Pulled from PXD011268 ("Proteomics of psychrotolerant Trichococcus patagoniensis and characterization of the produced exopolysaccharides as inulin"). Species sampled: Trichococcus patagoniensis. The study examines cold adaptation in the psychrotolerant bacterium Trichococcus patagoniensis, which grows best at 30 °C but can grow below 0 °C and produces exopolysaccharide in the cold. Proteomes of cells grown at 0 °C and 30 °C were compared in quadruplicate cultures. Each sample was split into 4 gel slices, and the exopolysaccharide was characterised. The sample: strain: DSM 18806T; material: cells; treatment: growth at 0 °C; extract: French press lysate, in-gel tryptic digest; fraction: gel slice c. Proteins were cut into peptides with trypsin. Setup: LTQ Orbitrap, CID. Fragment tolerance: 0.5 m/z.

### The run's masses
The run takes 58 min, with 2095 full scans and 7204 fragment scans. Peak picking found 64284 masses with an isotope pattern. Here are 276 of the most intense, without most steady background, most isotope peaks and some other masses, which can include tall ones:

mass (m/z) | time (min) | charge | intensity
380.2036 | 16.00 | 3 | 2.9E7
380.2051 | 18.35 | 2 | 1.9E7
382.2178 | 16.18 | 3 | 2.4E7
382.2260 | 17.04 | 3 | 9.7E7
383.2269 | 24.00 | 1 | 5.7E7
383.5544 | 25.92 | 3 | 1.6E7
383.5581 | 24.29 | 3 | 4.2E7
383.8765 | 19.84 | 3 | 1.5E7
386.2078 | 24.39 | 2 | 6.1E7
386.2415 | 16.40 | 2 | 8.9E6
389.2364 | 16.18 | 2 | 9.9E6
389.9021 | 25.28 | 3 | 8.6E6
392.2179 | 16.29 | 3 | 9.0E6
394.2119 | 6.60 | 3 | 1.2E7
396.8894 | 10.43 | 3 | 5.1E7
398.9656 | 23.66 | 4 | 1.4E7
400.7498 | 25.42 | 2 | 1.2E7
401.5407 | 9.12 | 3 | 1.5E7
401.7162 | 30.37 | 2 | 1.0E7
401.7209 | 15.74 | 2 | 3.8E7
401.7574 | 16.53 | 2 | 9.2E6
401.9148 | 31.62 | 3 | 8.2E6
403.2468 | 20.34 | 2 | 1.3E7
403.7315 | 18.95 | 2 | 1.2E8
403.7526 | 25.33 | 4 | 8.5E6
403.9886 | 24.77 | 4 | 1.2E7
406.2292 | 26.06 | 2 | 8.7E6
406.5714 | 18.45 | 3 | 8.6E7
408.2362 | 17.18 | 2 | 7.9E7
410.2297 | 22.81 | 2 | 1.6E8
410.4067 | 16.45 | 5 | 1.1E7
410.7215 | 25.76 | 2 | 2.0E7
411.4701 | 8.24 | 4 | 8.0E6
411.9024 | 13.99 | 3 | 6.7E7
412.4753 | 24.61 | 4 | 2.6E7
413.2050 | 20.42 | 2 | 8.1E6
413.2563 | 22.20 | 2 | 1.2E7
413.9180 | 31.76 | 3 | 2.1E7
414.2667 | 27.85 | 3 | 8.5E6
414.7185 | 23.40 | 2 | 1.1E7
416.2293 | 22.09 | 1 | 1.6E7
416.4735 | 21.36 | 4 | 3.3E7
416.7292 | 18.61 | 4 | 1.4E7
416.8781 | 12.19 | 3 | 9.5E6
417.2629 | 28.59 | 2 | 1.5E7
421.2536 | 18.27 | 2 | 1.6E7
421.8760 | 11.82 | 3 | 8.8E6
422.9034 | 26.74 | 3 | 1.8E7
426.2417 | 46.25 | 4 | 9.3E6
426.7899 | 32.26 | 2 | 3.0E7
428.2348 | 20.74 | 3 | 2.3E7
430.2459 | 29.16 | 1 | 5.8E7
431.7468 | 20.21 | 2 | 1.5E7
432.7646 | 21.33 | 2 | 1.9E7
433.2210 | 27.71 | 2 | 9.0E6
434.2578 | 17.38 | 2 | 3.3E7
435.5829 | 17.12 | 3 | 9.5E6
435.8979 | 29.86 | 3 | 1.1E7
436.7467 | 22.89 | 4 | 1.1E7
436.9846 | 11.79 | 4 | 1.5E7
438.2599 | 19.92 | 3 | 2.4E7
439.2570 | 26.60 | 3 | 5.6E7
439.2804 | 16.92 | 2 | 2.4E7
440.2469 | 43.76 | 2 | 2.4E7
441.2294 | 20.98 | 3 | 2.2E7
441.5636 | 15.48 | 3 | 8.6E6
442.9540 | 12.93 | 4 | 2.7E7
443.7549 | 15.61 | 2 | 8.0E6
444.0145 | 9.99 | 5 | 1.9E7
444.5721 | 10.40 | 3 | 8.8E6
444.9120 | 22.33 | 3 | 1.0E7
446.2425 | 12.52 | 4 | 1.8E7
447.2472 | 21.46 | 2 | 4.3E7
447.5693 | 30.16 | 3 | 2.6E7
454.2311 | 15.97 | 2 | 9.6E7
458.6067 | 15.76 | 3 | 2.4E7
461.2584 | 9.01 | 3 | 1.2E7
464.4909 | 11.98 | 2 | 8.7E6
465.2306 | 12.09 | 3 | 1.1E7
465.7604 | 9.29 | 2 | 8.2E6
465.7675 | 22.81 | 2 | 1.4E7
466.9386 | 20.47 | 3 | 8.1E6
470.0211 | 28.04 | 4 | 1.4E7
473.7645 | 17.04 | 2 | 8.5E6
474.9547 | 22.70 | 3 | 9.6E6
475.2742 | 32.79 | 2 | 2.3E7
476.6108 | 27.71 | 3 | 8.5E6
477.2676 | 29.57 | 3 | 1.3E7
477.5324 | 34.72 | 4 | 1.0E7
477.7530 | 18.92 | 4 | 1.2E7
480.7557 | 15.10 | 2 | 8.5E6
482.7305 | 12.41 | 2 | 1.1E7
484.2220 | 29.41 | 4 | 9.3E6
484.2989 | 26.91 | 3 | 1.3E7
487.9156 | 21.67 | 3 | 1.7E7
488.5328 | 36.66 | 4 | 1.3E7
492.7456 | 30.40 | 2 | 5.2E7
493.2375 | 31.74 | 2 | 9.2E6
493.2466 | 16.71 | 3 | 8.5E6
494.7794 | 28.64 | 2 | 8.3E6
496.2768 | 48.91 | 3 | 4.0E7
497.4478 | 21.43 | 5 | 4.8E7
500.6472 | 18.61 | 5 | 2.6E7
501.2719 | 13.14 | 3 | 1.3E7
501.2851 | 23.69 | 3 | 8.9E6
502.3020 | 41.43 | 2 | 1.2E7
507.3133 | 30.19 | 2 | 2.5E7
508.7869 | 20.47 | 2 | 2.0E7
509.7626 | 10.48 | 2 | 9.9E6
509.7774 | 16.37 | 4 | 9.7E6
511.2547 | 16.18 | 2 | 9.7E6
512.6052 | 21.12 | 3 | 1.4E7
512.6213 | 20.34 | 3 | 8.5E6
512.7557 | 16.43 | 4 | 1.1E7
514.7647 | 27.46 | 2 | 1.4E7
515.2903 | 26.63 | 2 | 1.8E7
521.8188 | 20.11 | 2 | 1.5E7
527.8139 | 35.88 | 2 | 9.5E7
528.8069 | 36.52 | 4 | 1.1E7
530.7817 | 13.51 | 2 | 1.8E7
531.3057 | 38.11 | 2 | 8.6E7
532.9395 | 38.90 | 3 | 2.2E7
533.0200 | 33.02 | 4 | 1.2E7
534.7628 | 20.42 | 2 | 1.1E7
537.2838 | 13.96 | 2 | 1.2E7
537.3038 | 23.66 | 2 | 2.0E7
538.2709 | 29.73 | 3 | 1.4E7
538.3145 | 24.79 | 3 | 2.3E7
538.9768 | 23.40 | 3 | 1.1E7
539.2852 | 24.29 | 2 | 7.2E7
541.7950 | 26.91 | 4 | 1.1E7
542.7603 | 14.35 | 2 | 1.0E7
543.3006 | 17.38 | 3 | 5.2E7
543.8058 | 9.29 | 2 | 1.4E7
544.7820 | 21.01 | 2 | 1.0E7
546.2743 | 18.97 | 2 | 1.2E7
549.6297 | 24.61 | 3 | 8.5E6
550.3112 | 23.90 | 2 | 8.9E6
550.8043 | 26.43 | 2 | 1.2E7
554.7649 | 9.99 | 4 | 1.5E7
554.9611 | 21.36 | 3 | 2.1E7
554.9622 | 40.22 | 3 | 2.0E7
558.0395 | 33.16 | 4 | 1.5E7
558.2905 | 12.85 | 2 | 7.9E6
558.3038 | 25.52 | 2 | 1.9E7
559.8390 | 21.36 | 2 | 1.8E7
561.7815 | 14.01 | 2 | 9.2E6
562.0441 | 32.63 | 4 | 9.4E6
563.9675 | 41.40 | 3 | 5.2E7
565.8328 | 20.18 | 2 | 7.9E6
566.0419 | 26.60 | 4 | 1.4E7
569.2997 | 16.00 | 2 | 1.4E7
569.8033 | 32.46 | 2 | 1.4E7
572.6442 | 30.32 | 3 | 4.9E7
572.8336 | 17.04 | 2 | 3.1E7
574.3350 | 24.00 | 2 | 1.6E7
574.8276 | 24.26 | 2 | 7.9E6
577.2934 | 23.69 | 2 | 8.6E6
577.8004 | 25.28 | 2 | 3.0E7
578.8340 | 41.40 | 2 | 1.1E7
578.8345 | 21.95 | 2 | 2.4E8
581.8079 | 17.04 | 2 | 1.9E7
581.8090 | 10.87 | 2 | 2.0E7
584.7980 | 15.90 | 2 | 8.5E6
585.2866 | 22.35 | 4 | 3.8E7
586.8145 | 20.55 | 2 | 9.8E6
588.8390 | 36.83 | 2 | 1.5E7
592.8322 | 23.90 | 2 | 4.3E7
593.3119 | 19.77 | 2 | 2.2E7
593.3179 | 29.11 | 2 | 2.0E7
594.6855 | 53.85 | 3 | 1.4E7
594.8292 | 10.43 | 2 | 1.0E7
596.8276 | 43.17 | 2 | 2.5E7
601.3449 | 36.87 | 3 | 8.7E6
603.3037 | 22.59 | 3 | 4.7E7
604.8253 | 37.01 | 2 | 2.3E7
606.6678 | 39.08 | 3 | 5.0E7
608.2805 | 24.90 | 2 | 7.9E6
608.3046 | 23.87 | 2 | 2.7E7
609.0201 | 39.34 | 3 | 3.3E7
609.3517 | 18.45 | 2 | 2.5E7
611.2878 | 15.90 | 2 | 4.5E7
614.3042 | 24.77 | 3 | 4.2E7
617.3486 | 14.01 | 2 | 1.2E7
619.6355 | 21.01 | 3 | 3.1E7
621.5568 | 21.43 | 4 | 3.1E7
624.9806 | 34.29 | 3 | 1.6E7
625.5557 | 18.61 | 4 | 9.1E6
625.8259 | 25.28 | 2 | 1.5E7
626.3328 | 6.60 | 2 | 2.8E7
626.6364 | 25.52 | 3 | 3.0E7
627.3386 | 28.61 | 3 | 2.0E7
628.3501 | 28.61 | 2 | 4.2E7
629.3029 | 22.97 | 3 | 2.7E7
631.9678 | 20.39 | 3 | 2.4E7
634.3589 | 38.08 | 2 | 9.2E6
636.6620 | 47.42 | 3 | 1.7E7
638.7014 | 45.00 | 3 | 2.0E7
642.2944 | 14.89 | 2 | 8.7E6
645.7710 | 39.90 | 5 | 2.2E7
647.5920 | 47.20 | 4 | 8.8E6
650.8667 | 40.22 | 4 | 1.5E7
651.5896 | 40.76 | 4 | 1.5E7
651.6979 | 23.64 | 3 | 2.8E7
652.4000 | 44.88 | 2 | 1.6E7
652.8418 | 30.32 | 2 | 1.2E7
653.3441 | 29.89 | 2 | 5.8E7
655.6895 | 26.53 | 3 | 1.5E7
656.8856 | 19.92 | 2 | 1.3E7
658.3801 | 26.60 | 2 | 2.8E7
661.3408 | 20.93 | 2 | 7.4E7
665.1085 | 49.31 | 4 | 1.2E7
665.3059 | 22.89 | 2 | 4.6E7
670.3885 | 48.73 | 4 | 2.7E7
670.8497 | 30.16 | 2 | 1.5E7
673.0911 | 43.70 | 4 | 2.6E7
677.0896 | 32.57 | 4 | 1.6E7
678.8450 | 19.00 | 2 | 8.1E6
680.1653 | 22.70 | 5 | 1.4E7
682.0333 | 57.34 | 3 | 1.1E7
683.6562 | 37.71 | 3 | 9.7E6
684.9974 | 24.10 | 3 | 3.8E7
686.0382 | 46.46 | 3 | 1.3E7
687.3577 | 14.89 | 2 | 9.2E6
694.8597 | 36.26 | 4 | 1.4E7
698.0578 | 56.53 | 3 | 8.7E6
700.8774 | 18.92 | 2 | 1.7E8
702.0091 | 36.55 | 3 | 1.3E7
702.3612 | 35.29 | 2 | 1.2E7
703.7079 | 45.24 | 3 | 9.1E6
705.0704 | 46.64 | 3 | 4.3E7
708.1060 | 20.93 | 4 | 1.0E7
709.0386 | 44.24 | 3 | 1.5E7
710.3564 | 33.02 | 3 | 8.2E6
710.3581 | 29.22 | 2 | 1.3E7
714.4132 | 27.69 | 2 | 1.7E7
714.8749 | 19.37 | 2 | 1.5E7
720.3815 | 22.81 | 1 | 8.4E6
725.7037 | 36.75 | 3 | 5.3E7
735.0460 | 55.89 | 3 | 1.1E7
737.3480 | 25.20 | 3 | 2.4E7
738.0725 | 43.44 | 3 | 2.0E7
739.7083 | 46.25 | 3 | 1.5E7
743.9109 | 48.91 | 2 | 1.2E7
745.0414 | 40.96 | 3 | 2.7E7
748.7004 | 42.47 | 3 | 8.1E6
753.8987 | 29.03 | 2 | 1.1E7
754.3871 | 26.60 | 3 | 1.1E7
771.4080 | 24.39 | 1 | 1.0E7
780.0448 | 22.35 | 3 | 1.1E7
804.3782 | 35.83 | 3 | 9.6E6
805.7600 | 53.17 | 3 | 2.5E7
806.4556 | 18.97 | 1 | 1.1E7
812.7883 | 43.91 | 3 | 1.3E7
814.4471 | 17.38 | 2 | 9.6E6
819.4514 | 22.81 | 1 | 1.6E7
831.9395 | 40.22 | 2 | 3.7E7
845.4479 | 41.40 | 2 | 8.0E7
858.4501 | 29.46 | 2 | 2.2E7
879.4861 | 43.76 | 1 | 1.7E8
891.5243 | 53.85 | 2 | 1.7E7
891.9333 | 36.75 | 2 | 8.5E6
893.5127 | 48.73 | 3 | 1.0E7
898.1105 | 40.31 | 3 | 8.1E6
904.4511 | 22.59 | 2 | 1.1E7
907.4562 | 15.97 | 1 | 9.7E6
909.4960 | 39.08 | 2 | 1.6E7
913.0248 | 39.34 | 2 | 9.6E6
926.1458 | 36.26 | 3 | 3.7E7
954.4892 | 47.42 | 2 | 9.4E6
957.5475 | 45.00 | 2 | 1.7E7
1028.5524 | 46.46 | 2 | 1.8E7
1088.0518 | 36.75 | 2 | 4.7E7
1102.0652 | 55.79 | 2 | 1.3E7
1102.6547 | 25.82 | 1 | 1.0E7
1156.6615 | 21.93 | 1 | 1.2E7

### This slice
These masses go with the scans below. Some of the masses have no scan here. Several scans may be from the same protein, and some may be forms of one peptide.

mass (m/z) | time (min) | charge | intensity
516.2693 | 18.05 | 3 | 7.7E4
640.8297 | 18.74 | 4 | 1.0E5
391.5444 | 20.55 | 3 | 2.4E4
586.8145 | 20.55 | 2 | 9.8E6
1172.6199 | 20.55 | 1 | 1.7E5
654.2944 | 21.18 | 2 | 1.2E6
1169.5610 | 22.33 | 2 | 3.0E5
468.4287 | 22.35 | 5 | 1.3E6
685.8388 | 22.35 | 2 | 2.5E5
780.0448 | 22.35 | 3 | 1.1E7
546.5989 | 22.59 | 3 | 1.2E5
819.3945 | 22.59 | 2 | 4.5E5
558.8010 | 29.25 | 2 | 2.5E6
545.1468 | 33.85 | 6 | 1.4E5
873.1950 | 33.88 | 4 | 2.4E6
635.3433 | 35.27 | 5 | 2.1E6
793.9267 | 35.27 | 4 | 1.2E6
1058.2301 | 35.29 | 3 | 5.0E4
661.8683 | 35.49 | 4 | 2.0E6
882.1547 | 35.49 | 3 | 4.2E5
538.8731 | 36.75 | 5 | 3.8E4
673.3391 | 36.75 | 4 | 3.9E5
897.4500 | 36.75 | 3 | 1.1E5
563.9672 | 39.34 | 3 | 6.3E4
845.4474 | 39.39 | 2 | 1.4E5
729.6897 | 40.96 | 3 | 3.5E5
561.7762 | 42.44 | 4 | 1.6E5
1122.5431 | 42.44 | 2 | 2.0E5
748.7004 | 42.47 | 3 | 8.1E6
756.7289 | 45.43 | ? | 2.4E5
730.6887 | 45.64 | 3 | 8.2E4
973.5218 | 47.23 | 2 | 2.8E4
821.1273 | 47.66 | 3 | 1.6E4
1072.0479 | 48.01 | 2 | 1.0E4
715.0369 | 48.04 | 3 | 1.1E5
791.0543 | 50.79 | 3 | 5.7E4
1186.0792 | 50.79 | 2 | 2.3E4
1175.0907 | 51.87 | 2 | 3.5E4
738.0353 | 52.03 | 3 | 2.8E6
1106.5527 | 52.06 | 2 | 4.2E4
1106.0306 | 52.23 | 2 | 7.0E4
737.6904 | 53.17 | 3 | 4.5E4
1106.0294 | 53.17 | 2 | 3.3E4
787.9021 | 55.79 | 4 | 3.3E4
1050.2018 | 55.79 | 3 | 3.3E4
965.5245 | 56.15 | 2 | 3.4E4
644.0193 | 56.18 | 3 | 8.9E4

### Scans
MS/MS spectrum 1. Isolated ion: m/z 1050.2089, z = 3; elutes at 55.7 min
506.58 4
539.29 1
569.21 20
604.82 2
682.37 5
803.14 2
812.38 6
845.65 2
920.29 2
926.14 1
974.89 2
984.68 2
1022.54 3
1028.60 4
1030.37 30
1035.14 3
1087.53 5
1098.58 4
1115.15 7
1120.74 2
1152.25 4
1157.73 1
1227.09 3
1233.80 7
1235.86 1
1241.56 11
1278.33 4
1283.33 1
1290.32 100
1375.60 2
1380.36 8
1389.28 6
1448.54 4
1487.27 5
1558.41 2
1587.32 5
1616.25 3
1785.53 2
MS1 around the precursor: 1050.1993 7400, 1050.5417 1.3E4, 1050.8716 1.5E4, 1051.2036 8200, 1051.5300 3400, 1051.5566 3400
Best hit: ALEGDPAYEEKILELM[+15.9949]AAVDEYIPTPVR, 0.90
From: Elongation factor Tu (tuf, A0A2T5IP87)
Identified fragments:
569.21  y5
682.37  y6
845.65  y7
1028.60  y18-H2O^2
1030.37  b19^2
1241.56  y11-H2O
1290.32  b23^2
1380.36  b25-H2O^2 or y24-H2O^2

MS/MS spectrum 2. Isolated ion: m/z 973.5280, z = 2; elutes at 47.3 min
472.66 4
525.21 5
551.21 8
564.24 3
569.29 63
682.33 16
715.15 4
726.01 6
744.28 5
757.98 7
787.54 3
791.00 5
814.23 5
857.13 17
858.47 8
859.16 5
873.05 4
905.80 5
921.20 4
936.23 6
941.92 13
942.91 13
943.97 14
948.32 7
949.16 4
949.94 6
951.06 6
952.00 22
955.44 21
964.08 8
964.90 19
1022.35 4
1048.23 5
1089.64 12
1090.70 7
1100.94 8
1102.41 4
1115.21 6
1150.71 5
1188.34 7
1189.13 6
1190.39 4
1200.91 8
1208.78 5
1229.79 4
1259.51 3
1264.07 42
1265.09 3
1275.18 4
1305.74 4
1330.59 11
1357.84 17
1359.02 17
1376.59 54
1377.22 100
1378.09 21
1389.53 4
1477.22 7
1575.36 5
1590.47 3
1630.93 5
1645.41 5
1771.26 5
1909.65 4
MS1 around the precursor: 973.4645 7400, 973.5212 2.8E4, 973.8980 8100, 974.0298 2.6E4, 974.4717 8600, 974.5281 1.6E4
Best hit: ILELM[+15.9949]AAVDEYIPTPVR, 0.99
From: Elongation factor Tu (tuf, A0A2T5IP87)
Identified fragments:
551.21  y5-H2O
569.29  y5
682.33  y6
857.13  b8
1089.64  y9
1090.70  y9 iso1
1259.51  y11
1330.59  y12

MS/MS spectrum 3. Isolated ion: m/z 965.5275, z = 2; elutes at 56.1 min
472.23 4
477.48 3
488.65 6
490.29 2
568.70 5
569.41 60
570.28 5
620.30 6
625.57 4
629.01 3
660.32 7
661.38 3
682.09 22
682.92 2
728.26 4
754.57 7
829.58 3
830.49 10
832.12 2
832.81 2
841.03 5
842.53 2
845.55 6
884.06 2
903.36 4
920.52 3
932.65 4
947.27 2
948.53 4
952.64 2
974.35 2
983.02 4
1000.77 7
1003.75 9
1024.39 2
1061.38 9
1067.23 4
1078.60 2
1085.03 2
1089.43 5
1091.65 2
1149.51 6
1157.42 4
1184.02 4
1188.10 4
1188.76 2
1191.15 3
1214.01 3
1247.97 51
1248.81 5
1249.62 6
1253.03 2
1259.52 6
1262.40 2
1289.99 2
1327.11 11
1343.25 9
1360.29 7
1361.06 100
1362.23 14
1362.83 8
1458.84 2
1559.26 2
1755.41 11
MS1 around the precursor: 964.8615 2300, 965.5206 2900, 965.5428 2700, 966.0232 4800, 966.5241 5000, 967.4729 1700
Against scan 2, the neutral mass is about 16.00 Da lighter. The peaks in common include that scan's y5, y6, y9 and y11.
Best hit: ILELMAAVDEYIPTPVR, 0.99
From: Elongation factor Tu (tuf, A0A2T5IP87)
Identified fragments:
472.23  y4
569.41  y5
570.28  y5 iso1
682.09  y6
682.92  y6 iso1
845.55  y7
1089.43  y9
1259.52  y11

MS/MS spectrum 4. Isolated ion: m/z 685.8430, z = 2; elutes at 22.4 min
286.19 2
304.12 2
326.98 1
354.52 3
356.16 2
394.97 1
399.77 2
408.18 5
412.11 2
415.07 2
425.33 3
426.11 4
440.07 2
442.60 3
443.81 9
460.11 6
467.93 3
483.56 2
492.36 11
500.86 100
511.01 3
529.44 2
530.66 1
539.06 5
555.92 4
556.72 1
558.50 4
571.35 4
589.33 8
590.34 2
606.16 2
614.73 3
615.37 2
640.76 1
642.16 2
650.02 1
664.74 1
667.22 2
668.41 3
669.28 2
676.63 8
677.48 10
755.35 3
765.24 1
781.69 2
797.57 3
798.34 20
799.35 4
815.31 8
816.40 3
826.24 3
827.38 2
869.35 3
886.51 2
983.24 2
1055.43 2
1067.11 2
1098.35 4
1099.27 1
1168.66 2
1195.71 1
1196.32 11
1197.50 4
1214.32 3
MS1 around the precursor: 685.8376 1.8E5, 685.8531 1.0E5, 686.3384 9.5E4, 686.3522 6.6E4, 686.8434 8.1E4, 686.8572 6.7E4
Best hit: AAIDNAPEERER, 0.99
From: Elongation factor Tu (tuf, A0A2T5IP87)
Identified fragments:
304.12  y2
408.18  y6^2
443.81  y7^2
460.11  y3
467.93  b5-NH3
500.86  y8^2
539.06  b6-NH3
589.33  y4
590.34  y4 iso1
614.73  y10^2
798.34  y6-NH3
799.35  y6-NH3 iso1
815.31  y6
816.40  y6 iso1
869.35  y7-NH3
983.24  y8-NH3
1098.35  y9-NH3
1099.27  y9-NH3 iso1
1196.32  b11
1197.50  b11 iso1

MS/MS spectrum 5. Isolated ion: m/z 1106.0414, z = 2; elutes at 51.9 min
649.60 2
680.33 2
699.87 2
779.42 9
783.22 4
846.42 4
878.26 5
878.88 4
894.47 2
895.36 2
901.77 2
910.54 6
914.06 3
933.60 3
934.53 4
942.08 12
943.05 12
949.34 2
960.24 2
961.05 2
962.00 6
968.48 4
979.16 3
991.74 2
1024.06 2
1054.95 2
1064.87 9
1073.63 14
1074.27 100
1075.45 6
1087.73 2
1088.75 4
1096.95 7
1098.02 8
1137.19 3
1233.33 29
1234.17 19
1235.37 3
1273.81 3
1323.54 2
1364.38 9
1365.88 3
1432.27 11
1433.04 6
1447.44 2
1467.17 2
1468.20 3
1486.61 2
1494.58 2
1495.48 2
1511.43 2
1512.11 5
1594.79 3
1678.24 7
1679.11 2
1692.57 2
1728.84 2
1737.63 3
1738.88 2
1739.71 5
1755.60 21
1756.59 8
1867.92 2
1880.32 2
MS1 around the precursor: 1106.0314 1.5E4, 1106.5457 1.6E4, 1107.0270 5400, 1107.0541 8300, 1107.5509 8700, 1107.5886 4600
Best hit: [-17.0265]-QTDKPFM[+15.9949]MPIEDVFSITGR, 0.80; alternatively [-17.0265]-QTDKPFMM[+15.9949]PIEDVFSITGR, 0.15
From: Elongation factor Tu (tuf, A0A2T5IP87)
Identified fragments (best match):
680.33  y6
779.42  y7
878.26  y15^2
894.47  y8
960.24  b8-H2O
1096.95  prec-H2O^2
1233.33  y11
1234.17  y11 iso1
1364.38  y12
1432.27  b12
1755.60  y15
1756.59  y15 iso1

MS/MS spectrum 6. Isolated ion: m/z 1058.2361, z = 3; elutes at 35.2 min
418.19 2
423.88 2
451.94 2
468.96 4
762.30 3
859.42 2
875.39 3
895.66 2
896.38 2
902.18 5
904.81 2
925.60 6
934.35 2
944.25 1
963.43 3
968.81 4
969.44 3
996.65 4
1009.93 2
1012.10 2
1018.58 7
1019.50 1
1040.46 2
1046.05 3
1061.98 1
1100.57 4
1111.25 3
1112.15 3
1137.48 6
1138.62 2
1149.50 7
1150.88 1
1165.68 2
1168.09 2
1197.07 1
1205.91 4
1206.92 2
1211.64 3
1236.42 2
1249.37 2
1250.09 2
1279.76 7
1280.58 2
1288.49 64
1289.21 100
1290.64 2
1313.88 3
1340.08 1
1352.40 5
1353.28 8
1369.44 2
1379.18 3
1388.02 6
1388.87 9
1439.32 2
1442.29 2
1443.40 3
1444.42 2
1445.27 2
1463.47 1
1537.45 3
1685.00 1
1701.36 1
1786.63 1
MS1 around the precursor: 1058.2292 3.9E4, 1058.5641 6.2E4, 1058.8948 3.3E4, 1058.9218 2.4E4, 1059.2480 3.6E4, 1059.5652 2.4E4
Best hit: GQVLAKPGSITPHTTFTAEVYVLSKEEGGR, 0.99
From: Elongation factor Tu (tuf, A0A2T5IP87)
Identified fragments:
762.30  y7
875.39  y8
902.18  y25^3
968.81  b19^2
996.65  y28^3
1018.58  b20^2
1137.48  y10
1138.62  y10 iso1
1211.64  y22^2
1236.42  y11
1279.76  y24-H2O^2
1288.49  y24^2
1313.88  b25^2
1379.18  y26-H2O^2

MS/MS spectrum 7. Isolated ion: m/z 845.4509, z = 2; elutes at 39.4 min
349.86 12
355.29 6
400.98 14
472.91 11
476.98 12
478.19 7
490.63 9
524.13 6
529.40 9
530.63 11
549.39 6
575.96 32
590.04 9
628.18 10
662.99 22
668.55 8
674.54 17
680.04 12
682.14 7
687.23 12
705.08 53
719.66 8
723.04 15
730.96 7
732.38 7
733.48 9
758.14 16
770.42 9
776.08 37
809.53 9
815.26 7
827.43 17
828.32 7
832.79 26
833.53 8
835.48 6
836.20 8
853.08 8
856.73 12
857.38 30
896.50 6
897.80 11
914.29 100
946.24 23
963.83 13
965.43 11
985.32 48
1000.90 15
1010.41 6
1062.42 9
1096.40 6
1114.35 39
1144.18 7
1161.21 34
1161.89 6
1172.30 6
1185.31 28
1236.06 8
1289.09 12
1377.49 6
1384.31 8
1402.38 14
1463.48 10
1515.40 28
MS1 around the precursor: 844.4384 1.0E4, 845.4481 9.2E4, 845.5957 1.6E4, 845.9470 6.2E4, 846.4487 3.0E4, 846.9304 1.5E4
Best hit: LLDYAEAGDNVGALLR, 0.99
From: Elongation factor Tu (tuf, A0A2T5IP87)
Identified fragments:
400.98  y3
476.98  a4
575.96  b5
628.18  y6
674.54  y13^2
705.08  b6
723.04  y14-H2O^2
732.38  y14^2
758.14  b7-H2O
776.08  b7
815.26  b8-H2O
836.20  prec-H2O^2
857.38  y8
914.29  y9
985.32  y10
1096.40  y11-H2O
1114.35  y11
1144.18  b11-NH3
1161.21  b11
1185.31  y12
1384.31  b14-H2O
1402.38  b14
1463.48  y14
1515.40  b15

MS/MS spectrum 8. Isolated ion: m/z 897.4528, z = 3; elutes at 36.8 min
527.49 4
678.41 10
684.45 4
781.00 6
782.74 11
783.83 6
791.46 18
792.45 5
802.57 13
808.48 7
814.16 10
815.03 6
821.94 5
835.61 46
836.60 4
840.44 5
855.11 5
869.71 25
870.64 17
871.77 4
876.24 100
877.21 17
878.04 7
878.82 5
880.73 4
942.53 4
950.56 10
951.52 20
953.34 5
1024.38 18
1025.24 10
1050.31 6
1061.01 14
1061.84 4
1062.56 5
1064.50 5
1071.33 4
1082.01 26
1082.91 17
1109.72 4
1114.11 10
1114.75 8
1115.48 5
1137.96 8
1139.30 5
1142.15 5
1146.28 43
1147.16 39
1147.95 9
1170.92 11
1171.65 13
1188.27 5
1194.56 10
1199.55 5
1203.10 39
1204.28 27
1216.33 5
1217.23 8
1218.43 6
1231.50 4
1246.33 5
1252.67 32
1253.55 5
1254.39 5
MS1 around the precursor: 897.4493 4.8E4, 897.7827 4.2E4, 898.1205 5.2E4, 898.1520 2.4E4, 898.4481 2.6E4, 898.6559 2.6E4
Best hit: SVVLEDFYRPEFM[+15.9949]PSNEKVLM[+15.9949]K, 0.99
From: NADPH-dependent 2,4-dienoyl-CoA reductase/sulfur reductase-like enzyme (C8U37_10186, A0A2T5IR02)
Identified fragments:
678.41  y11^2
791.46  y13^2
802.57  y19^3
835.61  y20^3
869.71  y14^2
953.34  b8
1024.38  y16^2
1082.01  y17^2
1109.72  b9
1146.28  y18^2
1203.10  y19^2
1252.67  y20^2

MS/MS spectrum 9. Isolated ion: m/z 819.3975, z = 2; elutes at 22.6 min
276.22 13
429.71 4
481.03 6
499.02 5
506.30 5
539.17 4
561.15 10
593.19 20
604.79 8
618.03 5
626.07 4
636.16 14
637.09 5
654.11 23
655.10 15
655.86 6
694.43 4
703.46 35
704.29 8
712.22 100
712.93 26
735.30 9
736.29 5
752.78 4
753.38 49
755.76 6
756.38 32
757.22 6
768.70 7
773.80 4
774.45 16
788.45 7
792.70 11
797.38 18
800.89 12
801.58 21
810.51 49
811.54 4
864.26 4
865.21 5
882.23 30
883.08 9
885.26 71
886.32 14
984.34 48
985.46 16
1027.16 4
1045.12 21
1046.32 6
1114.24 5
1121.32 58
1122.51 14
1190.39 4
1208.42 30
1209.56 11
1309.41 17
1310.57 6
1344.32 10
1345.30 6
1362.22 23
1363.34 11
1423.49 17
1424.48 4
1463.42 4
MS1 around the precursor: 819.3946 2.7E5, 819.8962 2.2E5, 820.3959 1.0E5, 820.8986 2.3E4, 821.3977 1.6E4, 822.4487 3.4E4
Best hit: TINTSHVEYSTETR, 0.99
From: Elongation factor Tu (tuf, A0A2T5IP87)
Identified fragments:
276.22  y2
499.02  b5-H2O
506.30  y4
561.15  y9^2
593.19  y5
604.79  y10^2
626.07  a6
636.16  b6-H2O
654.11  b6
703.46  y12-H2O^2
712.22  y12^2
735.30  b7-H2O
753.38  b7
756.38  y6
757.22  y6 iso1
768.70  y13^2
810.51  prec-H2O^2
864.26  b8-H2O
865.21  b8-NH3
882.23  b8
883.08  b8 iso1
885.26  y7
886.32  y7 iso1
984.34  y8
985.46  y8 iso1
1045.12  b9
1114.24  b10-H2O
1121.32  y9
1122.51  y9 iso1
1190.39  y10-H2O
1208.42  y10
1209.56  y10 iso1
1309.41  y11
1310.57  y11 iso1
1344.32  b12-H2O
1423.49  y12
1424.48  y12 iso1
1463.42  b13

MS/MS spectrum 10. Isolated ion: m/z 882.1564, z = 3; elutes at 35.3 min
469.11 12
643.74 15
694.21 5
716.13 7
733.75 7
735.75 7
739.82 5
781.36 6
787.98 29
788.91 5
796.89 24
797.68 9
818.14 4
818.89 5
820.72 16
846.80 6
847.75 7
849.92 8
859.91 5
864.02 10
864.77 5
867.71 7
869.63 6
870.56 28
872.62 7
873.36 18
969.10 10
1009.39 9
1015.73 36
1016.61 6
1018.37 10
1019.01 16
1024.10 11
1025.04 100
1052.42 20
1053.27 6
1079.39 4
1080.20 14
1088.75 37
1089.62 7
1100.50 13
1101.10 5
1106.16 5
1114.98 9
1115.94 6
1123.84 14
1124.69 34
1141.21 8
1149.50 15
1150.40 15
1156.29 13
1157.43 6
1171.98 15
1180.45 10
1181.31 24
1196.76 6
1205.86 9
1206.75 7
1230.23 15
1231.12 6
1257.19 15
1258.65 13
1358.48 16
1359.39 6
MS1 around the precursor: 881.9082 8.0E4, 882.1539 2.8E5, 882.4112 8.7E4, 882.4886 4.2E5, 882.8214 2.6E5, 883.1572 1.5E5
Best hit: GQVLAKPGSITPHTTFTAEVYVLSK, 0.99
From: Elongation factor Tu (tuf, A0A2T5IP87)
Identified fragments:
469.11  b5
643.74  b13^2
735.75  b15-H2O^2
796.89  y14^2
847.75  y15^2
859.91  b17-H2O^2
969.10  b19^2
1009.39  y9
1018.37  b20^2
1052.42  b11
1053.27  b11 iso1
1079.39  y20-H2O^2
1088.75  y20^2
1114.98  y21-H2O^2
1123.84  y21^2
1149.50  b12
1180.45  y22^2
1205.86  b23^2
1230.23  y23^2
1358.48  y12
1359.39  y12 iso1

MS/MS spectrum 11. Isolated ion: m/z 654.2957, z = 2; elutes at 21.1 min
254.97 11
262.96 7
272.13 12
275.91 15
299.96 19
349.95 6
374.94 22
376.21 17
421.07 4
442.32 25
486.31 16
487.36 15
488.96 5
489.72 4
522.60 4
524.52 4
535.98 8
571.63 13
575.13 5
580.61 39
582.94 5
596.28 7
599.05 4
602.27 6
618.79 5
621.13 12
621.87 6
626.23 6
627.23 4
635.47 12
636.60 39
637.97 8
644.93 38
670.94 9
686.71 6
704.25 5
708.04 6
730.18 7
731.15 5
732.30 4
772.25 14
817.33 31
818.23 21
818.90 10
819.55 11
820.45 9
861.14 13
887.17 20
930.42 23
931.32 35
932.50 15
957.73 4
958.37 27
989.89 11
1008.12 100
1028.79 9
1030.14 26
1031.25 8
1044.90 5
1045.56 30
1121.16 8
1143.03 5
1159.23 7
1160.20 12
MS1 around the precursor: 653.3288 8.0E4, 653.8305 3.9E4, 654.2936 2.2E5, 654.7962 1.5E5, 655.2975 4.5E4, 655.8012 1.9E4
Best hit: WLGDKATDASDE, 0.99
From: GTPase HflX (hflX, A0A2T5IKH8)
Identified fragments:
262.96  y2
272.13  a2
299.96  b2
349.95  y3
421.07  y4
535.98  y5
580.61  b11^2
582.94  b5-NH3
644.93  prec-H2O^2
708.04  y7
772.25  b7
887.17  b8
958.37  b9
1008.12  y10
1045.56  b10
1121.16  y11
1160.20  b11

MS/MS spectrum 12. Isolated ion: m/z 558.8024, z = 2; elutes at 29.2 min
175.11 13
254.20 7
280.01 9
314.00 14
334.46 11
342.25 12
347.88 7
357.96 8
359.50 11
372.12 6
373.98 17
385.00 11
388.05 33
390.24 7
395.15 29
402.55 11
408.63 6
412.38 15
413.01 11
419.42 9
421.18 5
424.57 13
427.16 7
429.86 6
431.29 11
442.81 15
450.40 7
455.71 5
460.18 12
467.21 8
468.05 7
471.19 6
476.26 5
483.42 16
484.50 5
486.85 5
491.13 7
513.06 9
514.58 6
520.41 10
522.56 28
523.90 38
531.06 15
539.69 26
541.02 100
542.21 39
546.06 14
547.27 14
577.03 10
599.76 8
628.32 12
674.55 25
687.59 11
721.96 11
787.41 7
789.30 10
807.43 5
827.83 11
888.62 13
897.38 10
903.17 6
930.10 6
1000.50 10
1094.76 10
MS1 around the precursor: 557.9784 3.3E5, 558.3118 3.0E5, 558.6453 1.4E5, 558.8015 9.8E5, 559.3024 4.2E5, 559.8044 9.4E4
Best hit: EVTLVDGLDR, 0.90
From: NADPH-dependent 2,4-dienoyl-CoA reductase/sulfur reductase-like enzyme (C8U37_10186, A0A2T5IR02)
Identified fragments:
175.11  y1
460.18  y4
674.55  y6
787.41  y7
888.62  y8

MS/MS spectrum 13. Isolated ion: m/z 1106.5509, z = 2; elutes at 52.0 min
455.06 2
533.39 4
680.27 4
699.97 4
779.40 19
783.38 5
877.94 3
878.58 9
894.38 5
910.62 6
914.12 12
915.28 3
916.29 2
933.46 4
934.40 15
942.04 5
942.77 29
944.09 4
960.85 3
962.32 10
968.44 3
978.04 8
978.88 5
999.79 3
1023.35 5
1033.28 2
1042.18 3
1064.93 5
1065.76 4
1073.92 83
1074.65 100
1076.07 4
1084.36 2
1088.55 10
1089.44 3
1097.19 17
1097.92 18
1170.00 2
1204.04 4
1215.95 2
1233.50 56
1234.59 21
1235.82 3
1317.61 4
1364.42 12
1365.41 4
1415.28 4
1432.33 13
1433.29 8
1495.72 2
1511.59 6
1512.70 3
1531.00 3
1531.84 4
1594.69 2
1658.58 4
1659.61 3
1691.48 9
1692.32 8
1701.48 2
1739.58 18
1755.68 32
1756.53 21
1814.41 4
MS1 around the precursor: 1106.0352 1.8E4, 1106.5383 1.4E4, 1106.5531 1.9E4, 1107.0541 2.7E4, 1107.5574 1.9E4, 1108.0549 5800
Best hit: QTDKPFMMPIEDVFSITGR, 0.99
From: Elongation factor Tu (tuf, A0A2T5IP87)
Identified fragments:
455.06  b4-H2O
680.27  y6
699.97  b6-NH3
779.40  y7
894.38  y8
934.40  y16^2
962.32  b8-NH3
1023.35  y9
1097.19  prec-H2O^2
1233.50  y11
1234.59  y11 iso1
1364.42  y12
1365.41  y12 iso1
1415.28  b12-H2O
1739.58  y15

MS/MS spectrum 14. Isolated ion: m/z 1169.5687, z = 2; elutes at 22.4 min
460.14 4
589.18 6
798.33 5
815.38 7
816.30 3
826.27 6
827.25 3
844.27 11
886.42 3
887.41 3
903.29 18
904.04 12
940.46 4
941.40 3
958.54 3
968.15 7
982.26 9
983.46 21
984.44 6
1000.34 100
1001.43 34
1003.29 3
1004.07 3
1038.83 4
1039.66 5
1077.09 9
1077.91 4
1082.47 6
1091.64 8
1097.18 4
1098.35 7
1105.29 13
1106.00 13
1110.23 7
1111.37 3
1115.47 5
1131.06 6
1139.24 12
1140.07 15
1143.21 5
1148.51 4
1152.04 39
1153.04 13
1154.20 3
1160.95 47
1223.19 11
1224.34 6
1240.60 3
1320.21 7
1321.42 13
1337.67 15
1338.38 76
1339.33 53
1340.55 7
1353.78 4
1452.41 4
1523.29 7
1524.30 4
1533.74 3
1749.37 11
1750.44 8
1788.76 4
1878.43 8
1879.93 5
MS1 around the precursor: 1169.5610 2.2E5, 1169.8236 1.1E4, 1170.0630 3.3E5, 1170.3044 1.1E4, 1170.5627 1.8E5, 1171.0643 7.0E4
Best hit: KGFAEASNYAAIDNAPEERER, 0.99
From: Elongation factor Tu (tuf, A0A2T5IP87)
Identified fragments:
460.14  y3
589.18  y4
903.29  y16^2
968.15  b9
982.26  y8-H2O
1000.34  y8
1001.43  y8 iso1
1003.29  y18^2
1077.09  y19^2
1097.18  y9-H2O
1105.29  y20^2
1110.23  b11
1111.37  b11 iso1
1223.19  b12
1224.34  b12 iso1
1320.21  b13-H2O
1321.42  b13-NH3
1338.38  b13
1339.33  b13 iso1
1452.41  b14
1523.29  b15
1524.30  b15 iso1
1749.37  b17
1750.44  b17 iso1
1878.43  b18

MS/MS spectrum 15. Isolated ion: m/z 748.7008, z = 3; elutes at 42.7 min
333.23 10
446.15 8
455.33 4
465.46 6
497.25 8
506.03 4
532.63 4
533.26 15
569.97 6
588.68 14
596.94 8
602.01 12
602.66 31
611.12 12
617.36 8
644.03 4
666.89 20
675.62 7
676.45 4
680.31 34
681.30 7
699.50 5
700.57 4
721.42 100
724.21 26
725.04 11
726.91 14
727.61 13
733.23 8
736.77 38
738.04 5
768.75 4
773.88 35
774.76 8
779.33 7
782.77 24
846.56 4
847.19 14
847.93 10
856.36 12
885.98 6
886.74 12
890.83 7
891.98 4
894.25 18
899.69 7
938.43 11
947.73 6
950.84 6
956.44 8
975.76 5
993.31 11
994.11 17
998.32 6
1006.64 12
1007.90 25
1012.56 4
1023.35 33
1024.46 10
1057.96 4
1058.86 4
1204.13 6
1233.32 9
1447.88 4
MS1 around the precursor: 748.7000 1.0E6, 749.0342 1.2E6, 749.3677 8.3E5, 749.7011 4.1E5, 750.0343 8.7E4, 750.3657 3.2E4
Relative to scan 13, this peptide measures about 31.99 Da heavier. Shared peaks include scan 13's y6, y7, y8, y9 and y11.
Best hit: QTDKPFM[+15.9949]M[+15.9949]PIEDVFSITGR, 0.99
From: Elongation factor Tu (tuf, A0A2T5IP87)
Identified fragments:
333.23  y3
446.15  y4
506.03  b8^2
533.26  y5
602.66  b10-H2O^2 or b10-NH3^2
611.12  b10^2
617.36  y11^2
675.62  b11^2
680.31  y6
681.30  y6 iso1
724.21  b12-H2O^2
733.23  b12^2
773.88  b13-H2O^2
779.33  y7
782.77  b13^2
847.19  b7-NH3 or b14-H2O^2
856.36  b14^2
886.74  y15^2
890.83  b15-H2O^2
894.25  y8
956.44  b16^2
993.31  b8-H2O
1007.90  y17^2
1023.35  y9
1024.46  y9 iso1
1233.32  y11

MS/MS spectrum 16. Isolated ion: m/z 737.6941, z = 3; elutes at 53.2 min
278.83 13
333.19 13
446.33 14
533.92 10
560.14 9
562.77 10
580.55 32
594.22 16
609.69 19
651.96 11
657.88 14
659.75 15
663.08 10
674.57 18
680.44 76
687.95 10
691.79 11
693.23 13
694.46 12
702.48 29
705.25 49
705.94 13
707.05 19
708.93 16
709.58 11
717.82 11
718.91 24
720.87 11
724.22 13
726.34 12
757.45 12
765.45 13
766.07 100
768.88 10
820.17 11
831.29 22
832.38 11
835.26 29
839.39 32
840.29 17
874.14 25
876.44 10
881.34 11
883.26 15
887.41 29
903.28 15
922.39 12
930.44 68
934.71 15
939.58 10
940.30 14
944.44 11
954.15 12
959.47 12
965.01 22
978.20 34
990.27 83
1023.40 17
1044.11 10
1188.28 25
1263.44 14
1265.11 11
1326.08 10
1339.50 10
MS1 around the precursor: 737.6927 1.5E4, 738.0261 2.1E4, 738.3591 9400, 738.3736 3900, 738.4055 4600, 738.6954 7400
Compared with scan 15, the neutral mass is about 33.02 Da lighter. Recurring here: that scan's y3, y4, y6 and y9. Shifted by that mass, divided by the ion's charge: that scan's b13^2 to 766.07, b14^2 to 839.39, b16^2 to 940.30.
Best hit: [-17.0265]-QTDKPFMM[+15.9949]PIEDVFSITGR, 0.85; alternatively [-17.0265]-QTDKPFM[+15.9949]MPIEDVFSITGR, 0.15
From: Elongation factor Tu (tuf, A0A2T5IP87)
Identified fragments (best match):
333.19  y3
446.33  y4
659.75  b11^2
680.44  y6
757.45  b13-H2O^2
766.07  b13^2
831.29  b7
832.38  b7 iso1
839.39  b14^2
876.44  y8-H2O
883.26  b15^2
940.30  b16^2
978.20  b8
990.27  b17^2
1023.40  y9
1188.28  b10

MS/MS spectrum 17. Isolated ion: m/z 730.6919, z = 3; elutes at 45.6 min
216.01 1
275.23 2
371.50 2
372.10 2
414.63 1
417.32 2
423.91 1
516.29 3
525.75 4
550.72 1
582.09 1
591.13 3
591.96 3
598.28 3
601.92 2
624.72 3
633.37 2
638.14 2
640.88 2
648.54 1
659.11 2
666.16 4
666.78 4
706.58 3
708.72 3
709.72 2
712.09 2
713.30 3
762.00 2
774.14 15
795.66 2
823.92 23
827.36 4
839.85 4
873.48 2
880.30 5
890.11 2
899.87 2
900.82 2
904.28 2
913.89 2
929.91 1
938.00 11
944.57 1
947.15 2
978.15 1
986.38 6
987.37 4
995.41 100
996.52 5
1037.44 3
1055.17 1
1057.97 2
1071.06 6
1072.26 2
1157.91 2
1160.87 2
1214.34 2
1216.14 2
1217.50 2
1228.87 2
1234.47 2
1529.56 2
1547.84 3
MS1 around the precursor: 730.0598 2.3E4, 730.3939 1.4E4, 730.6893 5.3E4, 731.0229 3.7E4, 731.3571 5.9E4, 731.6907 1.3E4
Best hit: SIDDLVNEFAGSGYGNFKEK, 0.90
From: Tryptophan--tRNA ligase (trpS, A0A2T5IQZ5)
Identified fragments:
516.29  a5
624.72  b12^2
774.14  y14^2
823.92  y15^2
880.30  y16^2
938.00  y17^2
986.38  y18-H2O^2
995.41  y18^2
1547.84  y14

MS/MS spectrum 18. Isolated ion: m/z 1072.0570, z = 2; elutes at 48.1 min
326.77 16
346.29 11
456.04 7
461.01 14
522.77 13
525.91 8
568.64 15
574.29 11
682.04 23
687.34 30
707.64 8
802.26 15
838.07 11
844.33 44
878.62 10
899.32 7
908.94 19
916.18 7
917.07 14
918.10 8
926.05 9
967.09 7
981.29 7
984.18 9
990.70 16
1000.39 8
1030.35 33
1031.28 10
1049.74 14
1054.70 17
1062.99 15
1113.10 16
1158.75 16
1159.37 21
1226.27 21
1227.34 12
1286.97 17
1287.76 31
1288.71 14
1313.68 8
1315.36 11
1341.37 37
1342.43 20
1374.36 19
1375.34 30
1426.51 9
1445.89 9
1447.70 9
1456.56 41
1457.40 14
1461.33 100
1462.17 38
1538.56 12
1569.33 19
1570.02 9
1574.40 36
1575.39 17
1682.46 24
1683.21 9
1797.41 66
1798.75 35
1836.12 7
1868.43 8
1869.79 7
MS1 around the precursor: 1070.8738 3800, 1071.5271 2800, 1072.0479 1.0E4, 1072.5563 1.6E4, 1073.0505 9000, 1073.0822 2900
Best hit: YYELLSSKELDDILDAGAK, 0.99
From: Tryptophan--tRNA ligase (trpS, A0A2T5IQZ5)
Identified fragments:
326.77  b2
456.04  b3
461.01  y5
682.04  b5
802.26  y8
838.07  b7-H2O
844.33  y16^2
908.94  y17^2
917.07  y9
918.10  y9 iso1
967.09  b8-NH3
981.29  y18-H2O^2
984.18  b8
1030.35  y10
1031.28  y10 iso1
1062.99  prec-H2O^2
1113.10  b9
1159.37  y11
1226.27  b10
1227.34  b10 iso1
1287.76  y12
1288.71  y12 iso1
1341.37  b11
1342.43  b11 iso1
1374.36  y13
1456.56  b12
1457.40  b12 iso1
1461.33  y14
1462.17  y14 iso1
1569.33  b13
1574.40  y15
1575.39  y15 iso1
1682.46  b14
1797.41  b15
1868.43  b16

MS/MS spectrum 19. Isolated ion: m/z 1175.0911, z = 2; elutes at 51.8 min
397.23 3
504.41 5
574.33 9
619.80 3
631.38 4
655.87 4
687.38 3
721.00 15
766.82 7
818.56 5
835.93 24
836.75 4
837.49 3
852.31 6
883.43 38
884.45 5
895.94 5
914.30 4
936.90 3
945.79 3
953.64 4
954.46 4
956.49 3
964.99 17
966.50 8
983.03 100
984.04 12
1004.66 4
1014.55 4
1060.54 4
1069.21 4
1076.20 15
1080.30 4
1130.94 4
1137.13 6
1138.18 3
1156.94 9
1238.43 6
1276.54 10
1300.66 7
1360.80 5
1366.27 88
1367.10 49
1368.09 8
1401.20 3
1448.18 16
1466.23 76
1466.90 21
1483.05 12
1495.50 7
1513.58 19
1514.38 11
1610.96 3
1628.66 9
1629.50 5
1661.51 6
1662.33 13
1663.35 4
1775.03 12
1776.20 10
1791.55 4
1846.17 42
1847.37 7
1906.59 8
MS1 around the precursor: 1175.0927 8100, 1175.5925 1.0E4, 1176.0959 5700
Best hit: DLLTDYDFPGDDVPVIAGSALR, 0.99
From: Elongation factor Tu (tuf, A0A2T5IP87)
Identified fragments:
574.33  y6
687.38  y7
721.00  b6
835.93  b7
836.75  b7 iso1
883.43  y9
884.45  y9 iso1
953.64  y18^2
964.99  b8-H2O
983.03  b8
984.04  b8 iso1
1137.13  b10
1138.18  b10 iso1
1366.27  y14
1367.10  y14 iso1
1448.18  b13-H2O
1466.23  b13
1495.50  y15-H2O
1513.58  y15
1628.66  y16
1629.50  y16 iso1
1662.33  b15
1663.35  b15 iso1
1791.55  y17
1906.59  y18

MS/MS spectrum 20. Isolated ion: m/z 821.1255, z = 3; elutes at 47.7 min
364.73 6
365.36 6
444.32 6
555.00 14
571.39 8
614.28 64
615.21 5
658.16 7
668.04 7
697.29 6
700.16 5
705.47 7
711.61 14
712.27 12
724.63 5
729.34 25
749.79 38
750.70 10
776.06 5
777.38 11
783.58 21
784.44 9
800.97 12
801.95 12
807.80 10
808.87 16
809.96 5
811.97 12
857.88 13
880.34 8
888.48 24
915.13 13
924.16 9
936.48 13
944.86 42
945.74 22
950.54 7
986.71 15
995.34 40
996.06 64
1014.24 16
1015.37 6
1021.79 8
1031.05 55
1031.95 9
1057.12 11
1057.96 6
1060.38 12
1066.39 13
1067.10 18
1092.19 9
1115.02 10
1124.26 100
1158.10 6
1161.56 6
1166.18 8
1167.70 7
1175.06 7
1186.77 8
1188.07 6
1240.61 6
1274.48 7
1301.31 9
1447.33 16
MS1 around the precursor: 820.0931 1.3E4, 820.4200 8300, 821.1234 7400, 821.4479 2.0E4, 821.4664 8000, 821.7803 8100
Best hit: LTDAATLEEDKLFATLDPLTRK, 0.90
From: GTPase HflX (hflX, A0A2T5IKH8)
Identified fragments:
365.36  y6^2
614.28  y5
615.21  y5 iso1
711.61  y19^3
712.27  y6-NH3
729.34  y6
749.79  y20^3
783.58  y21^3
857.88  b16-H2O^2
888.48  y15^2
944.86  y16^2
995.34  y17^2
1031.05  y18^2
1066.39  y19^2
1115.02  y20-H2O^2
1124.26  y20^2
1158.10  b21^2
1161.56  y10
1274.48  y11

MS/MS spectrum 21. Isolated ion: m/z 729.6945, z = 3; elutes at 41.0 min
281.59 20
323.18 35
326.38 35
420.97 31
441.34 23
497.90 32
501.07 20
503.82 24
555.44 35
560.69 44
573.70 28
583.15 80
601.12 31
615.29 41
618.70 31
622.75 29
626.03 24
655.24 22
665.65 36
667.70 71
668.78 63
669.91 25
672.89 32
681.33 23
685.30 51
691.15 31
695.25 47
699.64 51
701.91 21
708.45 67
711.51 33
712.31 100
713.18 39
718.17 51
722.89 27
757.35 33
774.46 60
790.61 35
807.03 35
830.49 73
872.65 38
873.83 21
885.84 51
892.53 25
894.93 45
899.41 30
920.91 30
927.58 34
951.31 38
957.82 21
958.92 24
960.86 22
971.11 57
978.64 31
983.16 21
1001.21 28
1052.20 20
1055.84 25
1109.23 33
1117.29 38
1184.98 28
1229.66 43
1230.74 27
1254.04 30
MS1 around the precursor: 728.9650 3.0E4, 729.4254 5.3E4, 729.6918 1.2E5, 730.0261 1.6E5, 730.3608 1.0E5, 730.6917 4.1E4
Relative to scan 8, this peptide measures about 503.27 Da lighter. Moved by the same mass, divided by the ion's charge: that scan's y17^2 to 830.49 (y13^2 here), y18^2 to 894.93 (y14^2 here), y19^2 to 951.31 (y15^2 here), y20^2 to 1001.21 (y16^2 here).
Best hit: SVVLEDFYRPEFMPSNEK, 0.95
From: NADPH-dependent 2,4-dienoyl-CoA reductase/sulfur reductase-like enzyme (C8U37_10186, A0A2T5IR02)
Identified fragments:
555.44  b9^2
699.64  y11^2
830.49  y13^2
894.93  y14^2
899.41  b15^2
951.31  y15^2
1001.21  y16^2

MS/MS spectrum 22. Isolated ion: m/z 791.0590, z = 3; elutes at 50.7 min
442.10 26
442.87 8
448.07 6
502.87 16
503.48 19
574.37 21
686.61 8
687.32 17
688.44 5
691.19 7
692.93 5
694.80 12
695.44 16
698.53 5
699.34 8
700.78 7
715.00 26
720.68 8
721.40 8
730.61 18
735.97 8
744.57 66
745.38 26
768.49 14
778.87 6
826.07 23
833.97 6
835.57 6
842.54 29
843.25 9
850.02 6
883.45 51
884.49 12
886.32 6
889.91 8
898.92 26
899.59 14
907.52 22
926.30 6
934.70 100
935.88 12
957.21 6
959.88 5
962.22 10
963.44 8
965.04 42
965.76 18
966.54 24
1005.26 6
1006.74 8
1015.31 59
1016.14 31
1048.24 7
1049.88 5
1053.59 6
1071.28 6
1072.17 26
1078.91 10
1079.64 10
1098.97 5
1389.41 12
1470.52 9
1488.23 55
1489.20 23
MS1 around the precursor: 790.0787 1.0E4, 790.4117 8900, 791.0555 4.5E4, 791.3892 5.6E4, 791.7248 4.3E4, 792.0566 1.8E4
Relative to scan 19, this peptide measures about 21.99 Da heavier. Shared peaks include scan 19's b6, y6, y7 and y9. Moved by the same mass, divided by the ion's charge: that scan's b8 to 1005.26, y18^2 to 965.04.
Best hit: DLLTDYDFPGDDVPVIAGSALR, carrying a sodium ion in place of a proton (+21.982 Da) at an undetermined site, 0.90
From: Elongation factor Tu (tuf, A0A2T5IP87)
Identified fragments:
442.10  y9^2
574.37  y6
687.32  y7
688.44  y7 iso1
695.44  b12^2
721.40  b6
735.97  b13-H2O^2
744.57  b13^2
768.49  y8-H2O
826.07  y16^2
833.97  b15-H2O^2
843.25  b15^2
883.45  y9
884.49  y9 iso1
899.59  b16^2
907.52  y17^2
934.70  b17^2
965.04  y18^2
1005.26  b8
1015.31  y19^2
1072.17  y20^2
1098.97  b21^2
1389.41  b12
1470.52  b13-H2O

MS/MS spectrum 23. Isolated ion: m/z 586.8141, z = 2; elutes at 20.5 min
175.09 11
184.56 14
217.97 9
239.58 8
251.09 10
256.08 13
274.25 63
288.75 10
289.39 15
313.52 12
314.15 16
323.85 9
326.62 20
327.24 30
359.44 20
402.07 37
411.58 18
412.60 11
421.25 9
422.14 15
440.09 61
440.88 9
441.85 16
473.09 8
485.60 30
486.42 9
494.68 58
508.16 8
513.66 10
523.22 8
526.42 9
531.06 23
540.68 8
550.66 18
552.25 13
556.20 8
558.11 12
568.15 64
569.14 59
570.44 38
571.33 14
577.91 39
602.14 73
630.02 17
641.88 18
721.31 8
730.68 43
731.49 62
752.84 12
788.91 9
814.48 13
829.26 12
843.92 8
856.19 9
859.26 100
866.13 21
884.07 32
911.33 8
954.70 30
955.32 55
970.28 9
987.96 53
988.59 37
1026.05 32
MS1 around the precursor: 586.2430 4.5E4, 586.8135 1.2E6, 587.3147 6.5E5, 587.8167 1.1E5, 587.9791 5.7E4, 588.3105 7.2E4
Best hit: ALEQEAELAAK, 0.99
From: NADPH-dependent 2,4-dienoyl-CoA reductase/sulfur reductase-like enzyme (C8U37_10186, A0A2T5IR02)
Identified fragments:
217.97  y2
314.15  b3
402.07  y4
441.85  b4
494.68  y9^2
531.06  y5
577.91  prec-H2O^2
602.14  y6
731.49  y7
859.26  y8
866.13  b8-H2O
884.07  b8
955.32  b9
970.28  y9-H2O
988.59  y9

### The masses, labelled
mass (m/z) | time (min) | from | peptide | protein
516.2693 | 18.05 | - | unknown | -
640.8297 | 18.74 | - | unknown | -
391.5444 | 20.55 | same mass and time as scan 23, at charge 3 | ALEQEAELAAK | NADPH-dependent 2,4-dienoyl-CoA reductase/sulfur reductase-like enzyme (A0A2T5IR02)
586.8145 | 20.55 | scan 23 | ALEQEAELAAK | NADPH-dependent 2,4-dienoyl-CoA reductase/sulfur reductase-like enzyme (A0A2T5IR02)
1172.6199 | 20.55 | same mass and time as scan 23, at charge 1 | ALEQEAELAAK | NADPH-dependent 2,4-dienoyl-CoA reductase/sulfur reductase-like enzyme (A0A2T5IR02)
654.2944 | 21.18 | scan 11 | WLGDKATDASDE | hflX
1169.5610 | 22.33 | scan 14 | KGFAEASNYAAIDNAPEERER | tuf
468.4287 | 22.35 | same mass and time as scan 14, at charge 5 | KGFAEASNYAAIDNAPEERER | tuf
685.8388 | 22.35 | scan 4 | AAIDNAPEERER | tuf
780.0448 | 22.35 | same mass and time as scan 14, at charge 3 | KGFAEASNYAAIDNAPEERER | tuf
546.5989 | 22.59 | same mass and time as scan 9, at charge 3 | TINTSHVEYSTETR | tuf
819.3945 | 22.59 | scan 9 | TINTSHVEYSTETR | tuf
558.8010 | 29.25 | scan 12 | EVTLVDGLDR | NADPH-dependent 2,4-dienoyl-CoA reductase/sulfur reductase-like enzyme (A0A2T5IR02)
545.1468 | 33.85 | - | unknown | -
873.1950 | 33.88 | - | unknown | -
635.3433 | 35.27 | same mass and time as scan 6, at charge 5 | GQVLAKPGSITPHTTFTAEVYVLSKEEGGR | tuf
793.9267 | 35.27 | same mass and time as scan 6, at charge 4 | GQVLAKPGSITPHTTFTAEVYVLSKEEGGR | tuf
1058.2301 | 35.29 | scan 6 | GQVLAKPGSITPHTTFTAEVYVLSKEEGGR | tuf
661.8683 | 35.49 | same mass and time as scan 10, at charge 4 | GQVLAKPGSITPHTTFTAEVYVLSK | tuf
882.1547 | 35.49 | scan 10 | GQVLAKPGSITPHTTFTAEVYVLSK | tuf
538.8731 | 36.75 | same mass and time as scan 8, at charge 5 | SVVLEDFYRPEFM[+15.9949]PSNEKVLM[+15.9949]K | NADPH-dependent 2,4-dienoyl-CoA reductase/sulfur reductase-like enzyme (A0A2T5IR02)
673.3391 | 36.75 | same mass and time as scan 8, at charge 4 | SVVLEDFYRPEFM[+15.9949]PSNEKVLM[+15.9949]K | NADPH-dependent 2,4-dienoyl-CoA reductase/sulfur reductase-like enzyme (A0A2T5IR02)
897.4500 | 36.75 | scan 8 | SVVLEDFYRPEFM[+15.9949]PSNEKVLM[+15.9949]K | NADPH-dependent 2,4-dienoyl-CoA reductase/sulfur reductase-like enzyme (A0A2T5IR02)
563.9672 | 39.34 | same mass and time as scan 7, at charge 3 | LLDYAEAGDNVGALLR | tuf
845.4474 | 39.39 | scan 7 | LLDYAEAGDNVGALLR | tuf
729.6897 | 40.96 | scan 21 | SVVLEDFYRPEFMPSNEK | NADPH-dependent 2,4-dienoyl-CoA reductase/sulfur reductase-like enzyme (A0A2T5IR02)
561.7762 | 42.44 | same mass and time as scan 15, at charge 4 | QTDKPFM[+15.9949]M[+15.9949]PIEDVFSITGR | tuf
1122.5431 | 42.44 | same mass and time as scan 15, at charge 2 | QTDKPFM[+15.9949]M[+15.9949]PIEDVFSITGR | tuf
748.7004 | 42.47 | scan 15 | QTDKPFM[+15.9949]M[+15.9949]PIEDVFSITGR | tuf
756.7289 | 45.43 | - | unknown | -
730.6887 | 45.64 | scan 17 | SIDDLVNEFAGSGYGNFKEK | trpS
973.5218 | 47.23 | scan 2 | ILELM[+15.9949]AAVDEYIPTPVR | tuf
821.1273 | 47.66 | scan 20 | LTDAATLEEDKLFATLDPLTRK | hflX
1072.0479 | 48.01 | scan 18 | YYELLSSKELDDILDAGAK | trpS
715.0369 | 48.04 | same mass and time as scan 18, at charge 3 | YYELLSSKELDDILDAGAK | trpS
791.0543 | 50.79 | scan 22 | DLLTDYDFPGDDVPVIAGSALR and a sodium ion in place of a proton (+21.982 Da), position not fixed by the fragments | tuf
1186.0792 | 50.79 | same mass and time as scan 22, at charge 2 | DLLTDYDFPGDDVPVIAGSALR + a sodium ion in place of a proton (+21.982 Da) (site open) | tuf
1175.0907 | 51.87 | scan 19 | DLLTDYDFPGDDVPVIAGSALR | tuf
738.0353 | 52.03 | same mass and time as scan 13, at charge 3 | QTDKPFMMPIEDVFSITGR | tuf
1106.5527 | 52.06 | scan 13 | QTDKPFMMPIEDVFSITGR | tuf
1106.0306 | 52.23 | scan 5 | [-17.0265]-QTDKPFM[+15.9949]MPIEDVFSITGR (site uncertain) | tuf
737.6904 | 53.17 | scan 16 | [-17.0265]-QTDKPFMM[+15.9949]PIEDVFSITGR (site uncertain) | tuf
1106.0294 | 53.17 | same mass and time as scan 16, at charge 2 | [-17.0265]-QTDKPFMM[+15.9949]PIEDVFSITGR (site uncertain) | tuf
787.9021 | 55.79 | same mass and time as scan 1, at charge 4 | ALEGDPAYEEKILELM[+15.9949]AAVDEYIPTPVR | tuf
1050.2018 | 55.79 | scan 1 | ALEGDPAYEEKILELM[+15.9949]AAVDEYIPTPVR | tuf
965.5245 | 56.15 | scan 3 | ILELMAAVDEYIPTPVR | tuf
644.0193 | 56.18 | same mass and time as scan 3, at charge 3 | ILELMAAVDEYIPTPVR | tuf

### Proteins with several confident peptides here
- Scans 1, 2, 3, 4, 5, 6, 7, 9, 10, 13, 14, 15, 16, 19 and 22: 10 peptides of Elongation factor Tu (tuf, A0A2T5IP87). These scans cover residues 39-59, 62-75, 156-224, 266-281 and 291-320 of its 395 residues.
- Scans 8, 12, 21 and 23: 4 peptides of NADPH-dependent 2,4-dienoyl-CoA reductase/sulfur reductase-like enzyme (C8U37_10186, A0A2T5IR02). These scans cover residues 172-181, 355-376 and 442-452 of its 452 residues.
- Scans 11 and 20: 2 peptides of GTPase HflX (hflX, A0A2T5IKH8). These scans cover residues 216-237 and 408-419 of its 419 residues.
- Scans 17 and 18: 2 peptides of Tryptophan--tRNA ligase (trpS, A0A2T5IQZ5). These scans cover residues 256-275 and 291-309 of its 330 residues.